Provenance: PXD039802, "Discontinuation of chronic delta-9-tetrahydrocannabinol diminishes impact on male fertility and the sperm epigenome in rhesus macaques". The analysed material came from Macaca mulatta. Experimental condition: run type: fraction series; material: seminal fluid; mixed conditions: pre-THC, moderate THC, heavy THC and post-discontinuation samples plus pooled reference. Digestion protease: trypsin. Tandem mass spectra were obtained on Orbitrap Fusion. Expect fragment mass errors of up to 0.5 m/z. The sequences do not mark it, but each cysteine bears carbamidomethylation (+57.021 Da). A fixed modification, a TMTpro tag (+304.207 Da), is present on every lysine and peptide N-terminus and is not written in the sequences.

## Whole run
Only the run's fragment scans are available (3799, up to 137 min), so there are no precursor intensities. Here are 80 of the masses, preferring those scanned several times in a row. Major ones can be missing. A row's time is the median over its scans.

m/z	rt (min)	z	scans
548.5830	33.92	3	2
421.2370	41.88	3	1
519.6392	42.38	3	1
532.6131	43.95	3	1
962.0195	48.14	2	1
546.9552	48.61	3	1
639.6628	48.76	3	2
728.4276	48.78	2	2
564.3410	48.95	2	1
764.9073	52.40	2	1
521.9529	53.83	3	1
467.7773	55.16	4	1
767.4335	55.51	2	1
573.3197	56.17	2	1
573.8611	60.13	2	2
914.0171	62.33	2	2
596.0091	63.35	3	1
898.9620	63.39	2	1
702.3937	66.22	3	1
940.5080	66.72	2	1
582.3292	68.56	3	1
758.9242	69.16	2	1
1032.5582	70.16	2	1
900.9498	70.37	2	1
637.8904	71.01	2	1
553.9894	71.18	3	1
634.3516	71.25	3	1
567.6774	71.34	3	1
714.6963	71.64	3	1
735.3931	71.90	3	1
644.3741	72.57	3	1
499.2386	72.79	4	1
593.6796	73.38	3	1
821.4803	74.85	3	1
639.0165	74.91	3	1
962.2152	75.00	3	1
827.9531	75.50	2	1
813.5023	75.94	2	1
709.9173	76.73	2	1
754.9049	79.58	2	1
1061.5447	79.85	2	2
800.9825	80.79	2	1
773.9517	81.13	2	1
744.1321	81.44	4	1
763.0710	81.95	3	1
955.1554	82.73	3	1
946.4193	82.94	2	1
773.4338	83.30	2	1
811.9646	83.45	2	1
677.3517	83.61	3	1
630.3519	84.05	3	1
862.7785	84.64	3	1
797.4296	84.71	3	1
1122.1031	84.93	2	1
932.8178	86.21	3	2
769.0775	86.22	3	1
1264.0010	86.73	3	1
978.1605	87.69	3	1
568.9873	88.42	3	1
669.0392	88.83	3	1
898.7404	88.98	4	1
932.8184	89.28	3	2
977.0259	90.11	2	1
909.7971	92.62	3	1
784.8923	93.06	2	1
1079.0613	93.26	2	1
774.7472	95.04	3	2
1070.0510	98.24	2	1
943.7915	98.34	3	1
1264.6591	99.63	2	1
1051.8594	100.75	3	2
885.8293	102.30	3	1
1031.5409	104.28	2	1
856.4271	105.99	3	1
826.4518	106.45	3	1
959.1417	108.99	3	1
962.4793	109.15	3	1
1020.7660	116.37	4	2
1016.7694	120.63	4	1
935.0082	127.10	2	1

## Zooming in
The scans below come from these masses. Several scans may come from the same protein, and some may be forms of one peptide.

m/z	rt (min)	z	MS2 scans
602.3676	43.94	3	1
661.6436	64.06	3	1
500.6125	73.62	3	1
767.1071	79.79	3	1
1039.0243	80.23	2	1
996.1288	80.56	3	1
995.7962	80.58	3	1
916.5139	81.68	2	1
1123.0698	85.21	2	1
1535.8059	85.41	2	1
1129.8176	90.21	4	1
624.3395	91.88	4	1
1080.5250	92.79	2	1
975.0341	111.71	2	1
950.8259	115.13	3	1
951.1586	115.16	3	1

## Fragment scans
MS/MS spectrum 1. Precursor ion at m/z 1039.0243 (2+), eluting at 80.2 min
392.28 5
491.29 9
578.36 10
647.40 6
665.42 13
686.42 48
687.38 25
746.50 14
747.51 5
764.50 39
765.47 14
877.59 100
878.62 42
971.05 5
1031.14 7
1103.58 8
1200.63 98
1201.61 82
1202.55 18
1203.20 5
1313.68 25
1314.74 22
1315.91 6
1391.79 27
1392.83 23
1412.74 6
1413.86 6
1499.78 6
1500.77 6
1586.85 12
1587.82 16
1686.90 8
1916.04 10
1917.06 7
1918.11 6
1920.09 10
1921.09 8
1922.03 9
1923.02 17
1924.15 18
Candidates:
1. SVSSVLPGCAEPWNNR (99%)
Source protein: Ig-like domain-containing protein (H9H2V9)
What each peak is: 686.42 y5, 1103.58 y9, 1200.63 y10, 1313.68 y11, 1412.74 y12, 1499.78 y13, 1586.85 y14, 392.28 b1, 491.29 b2, 578.36 b3, 665.42 b4, 764.50 b5, 877.59 b6, 1391.79 b11, 647.40 b4-H2O, 746.50 b5-H2O, 687.38 y5 M+1, 765.47 b5 M+1, 878.62 b6 M+1, 1201.61 y10 M+1, 1314.74 y11 M+1, 1392.83 b11 M+1, 1413.86 y12 M+1, 1500.77 y13 M+1

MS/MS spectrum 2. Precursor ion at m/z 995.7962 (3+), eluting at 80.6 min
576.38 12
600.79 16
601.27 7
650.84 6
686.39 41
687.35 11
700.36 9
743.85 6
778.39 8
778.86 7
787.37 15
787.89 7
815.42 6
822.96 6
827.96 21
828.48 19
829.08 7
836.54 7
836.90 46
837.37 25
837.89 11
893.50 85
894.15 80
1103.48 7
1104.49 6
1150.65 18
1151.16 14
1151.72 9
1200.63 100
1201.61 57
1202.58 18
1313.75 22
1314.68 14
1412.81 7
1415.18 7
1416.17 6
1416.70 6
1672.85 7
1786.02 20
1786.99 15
Compared with scan 1, this peptide measures about 908.33 Da heavier. The peaks in common include scan 1's y5, y9, y10, y11 and y12. Shifted by that mass: scan 1's b5 to 1672.85 (b12 here), b6 to 1786.02 (b13 here).
Candidates:
1. RDPCGCYSVSSVLPGCAEPWNNR (90%)
Source protein: Ig-like domain-containing protein (H9H2V9)
What each peak is: 686.39 y5, 1103.48 y9, 1200.63 y10, 600.79 y10 2+, 1313.75 y11, 1412.81 y12, 576.38 b2, 650.84 b8 2+, 700.36 b9 2+, 743.85 b10 2+, 787.37 b11 2+, 1672.85 b12, 836.90 b12 2+, 1786.02 b13, 893.50 b13 2+, 1150.65 b18 2+, 778.39 b11-H2O 2+, 827.96 b12-H2O 2+, 687.35 y5 M+1, 1104.49 y9 M+1, 1201.61 y10 M+1, 1314.68 y11 M+1, 1786.99 b13 M+1

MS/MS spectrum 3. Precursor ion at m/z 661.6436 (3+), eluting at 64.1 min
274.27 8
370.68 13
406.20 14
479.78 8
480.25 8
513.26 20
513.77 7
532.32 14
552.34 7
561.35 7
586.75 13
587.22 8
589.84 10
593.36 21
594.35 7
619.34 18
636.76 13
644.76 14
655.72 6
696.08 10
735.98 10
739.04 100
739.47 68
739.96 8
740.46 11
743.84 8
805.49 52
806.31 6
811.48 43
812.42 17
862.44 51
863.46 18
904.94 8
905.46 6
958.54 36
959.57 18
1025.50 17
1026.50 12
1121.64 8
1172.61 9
Candidates:
1. CQFAFYGGESGYHR (99%)
Source protein: Choline transporter-like protein (SLC44A2, F6RT54)
What each peak is: 532.32 y4, 619.34 y5, 805.49 y7, 862.44 y8, 1025.50 y9, 513.26 y9 2+, 1172.61 y10, 586.75 y10 2+, 696.08 y12 2+, 593.36 b2, 811.48 b4, 958.54 b5, 479.78 b5 2+, 1121.64 b6, 561.35 b6 2+, 589.84 b7 2+, 904.94 b13 2+, 655.72 precursor-H2O 3+, 594.35 b2 M+1, 806.31 y7 M+1, 812.42 b4 M+1, 863.46 y8 M+1, 959.57 b5 M+1, 1026.50 y9 M+1

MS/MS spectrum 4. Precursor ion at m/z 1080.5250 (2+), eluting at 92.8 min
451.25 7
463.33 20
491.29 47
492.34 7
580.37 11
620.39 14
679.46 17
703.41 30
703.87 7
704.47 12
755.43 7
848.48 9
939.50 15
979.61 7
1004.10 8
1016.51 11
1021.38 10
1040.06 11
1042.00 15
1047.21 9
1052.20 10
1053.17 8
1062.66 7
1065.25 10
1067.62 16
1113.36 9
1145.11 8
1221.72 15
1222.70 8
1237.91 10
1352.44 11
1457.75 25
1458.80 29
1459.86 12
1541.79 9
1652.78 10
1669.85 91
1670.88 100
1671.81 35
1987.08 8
Candidates:
1. WPDFNQEGYVGGTMVR (90%)
Source protein: Polypeptide N-acetylgalactosaminyltransferase (GALNT2, A0A1D5RIQ7)
What each peak is: 620.39 y6, 939.50 y9, 1457.75 y13, 1669.85 y15, 491.29 b1, 703.41 b3, 1221.72 b7, 1652.78 y15-NH3, 463.33 a1, 492.34 b1 M+1, 1222.70 b7 M+1, 1670.88 y15 M+1

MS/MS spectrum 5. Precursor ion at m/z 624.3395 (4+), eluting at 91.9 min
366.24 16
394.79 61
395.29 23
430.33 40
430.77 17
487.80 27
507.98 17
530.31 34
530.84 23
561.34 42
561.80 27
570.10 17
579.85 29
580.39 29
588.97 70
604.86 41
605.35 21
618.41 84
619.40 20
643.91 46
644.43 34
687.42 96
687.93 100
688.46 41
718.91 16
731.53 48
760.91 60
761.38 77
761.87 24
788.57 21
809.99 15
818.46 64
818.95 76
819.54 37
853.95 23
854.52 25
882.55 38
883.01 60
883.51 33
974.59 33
Candidates:
1. ALELGADFSQVPSVDHVLHR (90%)
Source protein: Prominin 2 (PROM2, A0A5F8ALX6)
What each peak is: 579.85 y10 2+, 643.91 y11 2+, 687.42 y12 2+, 761.38 y13 2+, 507.98 y13 3+, 818.46 y14 2+, 853.95 y15 2+, 882.55 y16 2+, 588.97 y16 3+, 618.41 b3, 731.53 b4, 788.57 b5, 974.59 b7, 619.40 b3 M+1

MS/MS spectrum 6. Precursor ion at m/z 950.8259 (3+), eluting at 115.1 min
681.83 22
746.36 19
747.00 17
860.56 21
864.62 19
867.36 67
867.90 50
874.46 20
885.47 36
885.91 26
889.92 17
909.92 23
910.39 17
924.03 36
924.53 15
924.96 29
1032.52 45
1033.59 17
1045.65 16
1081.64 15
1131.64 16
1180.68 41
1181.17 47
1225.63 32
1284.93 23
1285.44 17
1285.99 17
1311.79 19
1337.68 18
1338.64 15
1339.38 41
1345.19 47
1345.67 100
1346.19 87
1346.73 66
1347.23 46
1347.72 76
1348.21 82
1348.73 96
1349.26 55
Candidates:
1. WAQALQEVEESSRPYLQEVQR (90%)
Source protein: Prominin 2 (PROM2, A0A5F8ALX6)
What each peak is: 1032.52 y8, 681.83 y11 2+, 746.36 y12 2+, 860.56 y14 2+, 1045.65 y17 2+, 1180.68 y20 2+, 874.46 b5, 1131.64 b7, 909.92 b13 2+, 1033.59 y8 M+1

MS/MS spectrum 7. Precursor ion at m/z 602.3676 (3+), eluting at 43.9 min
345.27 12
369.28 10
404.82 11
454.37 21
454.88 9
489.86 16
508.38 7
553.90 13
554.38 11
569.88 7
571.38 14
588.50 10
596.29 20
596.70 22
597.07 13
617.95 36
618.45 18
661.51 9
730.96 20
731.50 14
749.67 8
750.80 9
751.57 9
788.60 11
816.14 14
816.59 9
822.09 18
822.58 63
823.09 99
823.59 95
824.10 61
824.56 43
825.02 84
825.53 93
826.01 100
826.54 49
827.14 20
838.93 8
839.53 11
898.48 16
Candidates:
1. KAVAQQPEGLR (99%)
Source protein: Prominin 2 (PROM2, A0A5F8ALX6)
What each peak is: 345.27 y3, 571.38 y5, 898.48 y8, 369.28 b1 2+, 404.82 b2 2+, 454.37 b3 2+, 489.86 b4 2+, 553.90 b5 2+, 617.95 b6 2+, 730.96 b8 2+, 816.14 b10 2+, 596.70 precursor-H2O 3+

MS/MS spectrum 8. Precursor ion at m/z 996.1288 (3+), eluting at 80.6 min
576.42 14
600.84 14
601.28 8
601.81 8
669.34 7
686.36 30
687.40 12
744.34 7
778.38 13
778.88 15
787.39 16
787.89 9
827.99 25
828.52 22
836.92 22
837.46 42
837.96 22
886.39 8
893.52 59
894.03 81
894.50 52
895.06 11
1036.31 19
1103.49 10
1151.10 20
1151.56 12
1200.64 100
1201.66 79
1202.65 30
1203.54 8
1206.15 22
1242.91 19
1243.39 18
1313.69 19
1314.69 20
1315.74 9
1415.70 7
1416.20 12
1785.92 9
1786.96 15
Candidates:
1. RDPCGCYSVSSVLPGCAEPWNNR with an M+1 precursor (35%)
Source protein: Ig-like domain-containing protein (H9H2V9), if the peptide is right
What each peak is: 686.36 y5, 886.39 y7, 1103.49 y9, 1200.64 y10, 600.84 y10 2+, 1313.69 y11, 576.42 b2, 787.39 b11 2+, 836.92 b12 2+, 1785.92 b13, 893.52 b13 2+, 669.34 y5-NH3, 778.38 b11-H2O 2+, 827.99 b12-H2O 2+, 687.40 y5 M+1, 1201.66 y10 M+1, 1314.69 y11 M+1

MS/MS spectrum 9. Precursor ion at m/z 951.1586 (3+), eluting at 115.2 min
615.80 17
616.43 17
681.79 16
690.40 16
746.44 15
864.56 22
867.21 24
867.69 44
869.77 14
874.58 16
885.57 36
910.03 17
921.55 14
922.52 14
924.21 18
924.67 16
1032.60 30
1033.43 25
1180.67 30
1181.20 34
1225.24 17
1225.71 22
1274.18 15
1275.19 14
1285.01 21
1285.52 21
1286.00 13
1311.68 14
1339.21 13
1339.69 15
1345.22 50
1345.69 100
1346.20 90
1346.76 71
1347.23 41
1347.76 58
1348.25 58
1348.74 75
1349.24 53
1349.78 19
Candidates:
1. WAQALQEVEESSRPYLQEVQR with an M+1 precursor (80%)
2. WAQALQ[+0.9840]EVEESSRPYLQEVQR (5%)
Source protein: Prominin 2 (PROM2, A0A5F8ALX6)
What each peak is (first sequence): 1032.60 y8, 681.79 y11 2+, 746.44 y12 2+, 1180.67 y20 2+, 690.40 b3, 874.58 b5, 910.03 b13 2+, 1225.24 b18 2+, 1033.43 y8 M+1

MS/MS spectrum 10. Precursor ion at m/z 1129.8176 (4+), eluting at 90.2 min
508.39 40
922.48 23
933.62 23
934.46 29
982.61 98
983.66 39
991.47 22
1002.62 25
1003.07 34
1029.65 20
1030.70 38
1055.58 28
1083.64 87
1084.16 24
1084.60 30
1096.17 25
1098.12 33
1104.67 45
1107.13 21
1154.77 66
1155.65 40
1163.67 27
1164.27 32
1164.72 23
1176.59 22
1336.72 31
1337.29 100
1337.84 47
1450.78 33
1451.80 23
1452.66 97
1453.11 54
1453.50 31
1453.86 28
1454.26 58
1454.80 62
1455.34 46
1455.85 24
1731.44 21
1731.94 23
Candidates:
1. NNVVSDCLEDESNKLWCPTTENMDKDGK with an M+1 precursor (35%)
2. NN[+0.9840]VVSDCLEDESNKLWCPTTENMDKDGK (15%)
3. NNVVSDCLEDESNKLWCPTTEN[+0.9840]MDKDGK (15%)
4. N[+0.9840]NVVSDCLEDESNKLWCPTTENMDKDGK (10%)
Source protein: Epididymal sperm-binding protein 1 (ELSPBP1, D1YSI4), if the peptide is right
What each peak is (first sequence): 508.39 y2, 1055.58 y4, 922.48 y11 2+, 1002.62 y12 2+, 933.62 b6, 1450.78 b10, 1107.13 b14 2+, 1163.67 b15 2+, 1336.72 b17 2+, 1154.77 b15-H2O 2+, 1098.12 b14-H2O 2+ or y20-H2O 3+, 1451.80 b10 M+1

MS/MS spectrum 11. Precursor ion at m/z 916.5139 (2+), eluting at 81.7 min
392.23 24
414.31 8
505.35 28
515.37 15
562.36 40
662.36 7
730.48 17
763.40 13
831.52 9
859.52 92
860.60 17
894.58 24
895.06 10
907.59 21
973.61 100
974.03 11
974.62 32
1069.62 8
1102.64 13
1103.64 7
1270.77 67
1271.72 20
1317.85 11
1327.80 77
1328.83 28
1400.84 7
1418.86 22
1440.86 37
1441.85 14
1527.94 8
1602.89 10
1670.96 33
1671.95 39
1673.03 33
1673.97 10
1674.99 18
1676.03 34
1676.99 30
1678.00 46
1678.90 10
Candidates:
1. SLGPAEPLTFTPAAR (99%)
Source protein: Prominin 2 (PROM2, A0A5F8ALX6)
What each peak is: 414.31 y4, 515.37 y5, 662.36 y6, 763.40 y7, 973.61 y9, 1102.64 y10, 1270.77 y12, 1327.80 y13, 1440.86 y14, 392.23 b1, 505.35 b2, 562.36 b3, 730.48 b5, 859.52 b6, 1069.62 b8, 1317.85 b10, 1418.86 b11, 1400.84 b11-H2O, 831.52 a6, 907.59 precursor-H2O 2+, 860.60 b6 M+1, 1103.64 y10 M+1, 1271.72 y12 M+1, 1328.83 y13 M+1, 1441.85 y14 M+1

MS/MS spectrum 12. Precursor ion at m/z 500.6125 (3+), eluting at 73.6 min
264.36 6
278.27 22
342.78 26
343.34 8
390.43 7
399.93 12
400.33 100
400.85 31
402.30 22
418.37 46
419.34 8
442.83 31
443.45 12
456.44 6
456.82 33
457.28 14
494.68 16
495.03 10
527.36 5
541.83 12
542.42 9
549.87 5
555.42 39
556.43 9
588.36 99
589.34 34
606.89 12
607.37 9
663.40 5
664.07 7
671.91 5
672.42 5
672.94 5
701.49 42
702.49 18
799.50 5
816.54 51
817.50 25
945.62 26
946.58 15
Candidates:
1. YSFPHIYIR (50%)
2. IHEQDERIR (20%)
Source protein: BBSome complex assembly protein BBS10 (BBS10, H9FZV7), if the peptide is right
What each peak is (first sequence): 701.49 y5, 399.93 y6 2+, 945.62 y7, 555.42 b2, 278.27 b2 2+, 799.50 b4, 606.89 b7 2+, 663.40 b8 2+, 527.36 a2, 494.68 precursor-H2O 3+, 556.43 b2 M+1, 946.58 y7 M+1

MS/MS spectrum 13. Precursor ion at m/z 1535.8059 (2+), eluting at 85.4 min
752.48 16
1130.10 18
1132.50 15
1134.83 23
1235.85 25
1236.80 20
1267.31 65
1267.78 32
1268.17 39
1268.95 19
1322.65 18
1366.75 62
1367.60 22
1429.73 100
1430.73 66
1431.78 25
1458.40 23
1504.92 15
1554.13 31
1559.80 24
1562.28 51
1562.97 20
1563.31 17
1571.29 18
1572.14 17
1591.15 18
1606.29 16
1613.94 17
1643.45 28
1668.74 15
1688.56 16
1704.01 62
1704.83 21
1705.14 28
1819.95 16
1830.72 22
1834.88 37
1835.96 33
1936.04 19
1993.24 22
Candidates:
1. ETFTCTADHPELETPLTATISK (90%)
Source protein: Ig-like domain-containing protein (H9H2V9)
What each peak is: 752.48 y4, 1134.83 y8, 1235.85 y9, 1704.01 y13, 1267.31 b20 2+, 1236.80 y9 M+1, 1704.83 y13 M+1

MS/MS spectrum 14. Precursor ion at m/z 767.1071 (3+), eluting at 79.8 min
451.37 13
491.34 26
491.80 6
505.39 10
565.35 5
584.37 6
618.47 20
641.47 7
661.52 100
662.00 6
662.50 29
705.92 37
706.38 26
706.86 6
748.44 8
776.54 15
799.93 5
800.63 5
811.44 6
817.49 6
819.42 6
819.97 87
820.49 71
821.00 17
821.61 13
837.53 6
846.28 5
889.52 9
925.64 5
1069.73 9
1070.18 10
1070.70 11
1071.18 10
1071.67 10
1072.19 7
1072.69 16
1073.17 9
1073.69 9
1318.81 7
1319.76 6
Candidates:
1. KEDWNEIDPIK (99%)
Source protein: Polypeptide N-acetylgalactosaminyltransferase (GALNT2, A0A1D5RIQ7)
What each peak is: 451.37 y1, 661.52 y3, 776.54 y4, 889.52 y5, 1318.81 y8, 491.34 b3 2+, 584.37 b4 2+, 641.47 b5 2+, 705.92 b6 2+, 819.97 b8 2+, 1319.76 y8 M+1

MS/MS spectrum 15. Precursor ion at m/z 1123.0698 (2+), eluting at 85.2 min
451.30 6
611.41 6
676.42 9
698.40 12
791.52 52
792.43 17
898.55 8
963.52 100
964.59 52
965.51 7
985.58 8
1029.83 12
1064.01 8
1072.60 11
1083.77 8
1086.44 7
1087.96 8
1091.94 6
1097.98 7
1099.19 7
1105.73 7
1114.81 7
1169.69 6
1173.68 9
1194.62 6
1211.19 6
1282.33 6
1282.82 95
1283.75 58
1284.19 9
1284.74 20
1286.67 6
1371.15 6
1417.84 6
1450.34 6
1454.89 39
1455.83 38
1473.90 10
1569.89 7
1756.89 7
Candidates:
1. NAWDGDPLSSSLSCK (99%)
Source protein: Diphosphomevalonate decarboxylase (MVD, F7D4H8)
What each peak is: 451.30 y1, 611.41 y2, 698.40 y3, 898.55 y5, 985.58 y6, 1072.60 y7, 1282.82 y9, 1454.89 y11, 1569.89 y12, 676.42 b3, 791.52 b4, 963.52 b6, 1173.68 b8, 1417.84 b11-NH3, 792.43 b4 M+1, 964.59 b6 M+1, 1283.75 y9 M+1, 1455.83 y11 M+1

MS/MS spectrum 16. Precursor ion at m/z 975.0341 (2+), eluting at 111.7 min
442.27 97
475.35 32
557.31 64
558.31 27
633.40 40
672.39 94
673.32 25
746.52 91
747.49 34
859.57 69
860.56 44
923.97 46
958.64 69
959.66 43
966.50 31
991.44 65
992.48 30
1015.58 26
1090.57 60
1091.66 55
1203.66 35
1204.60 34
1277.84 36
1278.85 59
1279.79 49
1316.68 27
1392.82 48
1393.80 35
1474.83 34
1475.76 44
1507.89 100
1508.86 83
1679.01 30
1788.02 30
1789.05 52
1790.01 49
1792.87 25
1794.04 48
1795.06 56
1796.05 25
Candidates:
1. GISALIVGFDDDGIPR (99%)
Source protein: Proteasome subunit alpha type (EGK_09595, G7NKI2)
What each peak is: 442.27 y4, 557.31 y5, 672.39 y6, 991.44 y9, 1090.57 y10, 1203.66 y11, 1316.68 y12, 1474.83 y14, 475.35 b2, 633.40 b4, 746.52 b5, 859.57 b6, 958.64 b7, 1015.58 b8, 1277.84 b10, 1392.82 b11, 1507.89 b12, 558.31 y5 M+1, 673.32 y6 M+1, 747.49 b5 M+1, 860.56 b6 M+1, 959.66 b7 M+1, 992.48 y9 M+1, 1393.80 b11 M+1, 1508.86 b12 M+1

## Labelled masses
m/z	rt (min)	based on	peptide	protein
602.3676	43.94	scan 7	KAVAQQPEGLR	PROM2
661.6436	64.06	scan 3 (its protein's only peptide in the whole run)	CQFAFYGGESGYHR	SLC44A2 (rests on one peptide)
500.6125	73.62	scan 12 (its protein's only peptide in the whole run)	YSFPHIYIR (only a guess)	BBS10, if the peptide is right (rests on one peptide)
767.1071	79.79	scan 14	KEDWNEIDPIK	GALNT2
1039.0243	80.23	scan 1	SVSSVLPGCAEPWNNR	Ig-like domain-containing protein (H9H2V9)
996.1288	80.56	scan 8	RDPCGCYSVSSVLPGCAEPWNNR with an M+1 precursor (only a guess)	Ig-like domain-containing protein (H9H2V9), if the peptide is right
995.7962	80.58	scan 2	RDPCGCYSVSSVLPGCAEPWNNR	Ig-like domain-containing protein (H9H2V9)
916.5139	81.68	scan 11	SLGPAEPLTFTPAAR	PROM2
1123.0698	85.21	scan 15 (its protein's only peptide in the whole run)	NAWDGDPLSSSLSCK	MVD (rests on one peptide)
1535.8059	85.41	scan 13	ETFTCTADHPELETPLTATISK	Ig-like domain-containing protein (H9H2V9)
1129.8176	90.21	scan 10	NNVVSDCLEDESNKLWCPTTENMDKDGK with an M+1 precursor (only a guess)	ELSPBP1, if the peptide is right
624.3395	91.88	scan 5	ALELGADFSQVPSVDHVLHR	PROM2
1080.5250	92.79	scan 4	WPDFNQEGYVGGTMVR	GALNT2
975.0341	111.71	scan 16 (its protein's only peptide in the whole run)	GISALIVGFDDDGIPR	Proteasome subunit alpha type (G7NKI2) (rests on one peptide)
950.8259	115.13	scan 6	WAQALQEVEESSRPYLQEVQR	PROM2
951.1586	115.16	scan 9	WAQALQEVEESSRPYLQEVQR with an M+1 precursor (uncertain)	PROM2

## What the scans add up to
- Scans 1, 2 and 13: 3 peptides of Ig-like domain-containing protein (H9H2V9). These scans cover residues 177-221 of its 404 residues. Scan 8 may belong here too.
- Scans 4 and 14: 2 peptides of Polypeptide N-acetylgalactosaminyltransferase (GALNT2, A0A1D5RIQ7). These scans cover residues 42-52 and 78-93 of its 571 residues.
- Scans 5, 6, 7, 9 and 11: 4 peptides of Prominin 2 (PROM2, A0A5F8ALX6). These scans cover residues 32-46, 316-335, 375-385 and 400-420 of its 834 residues.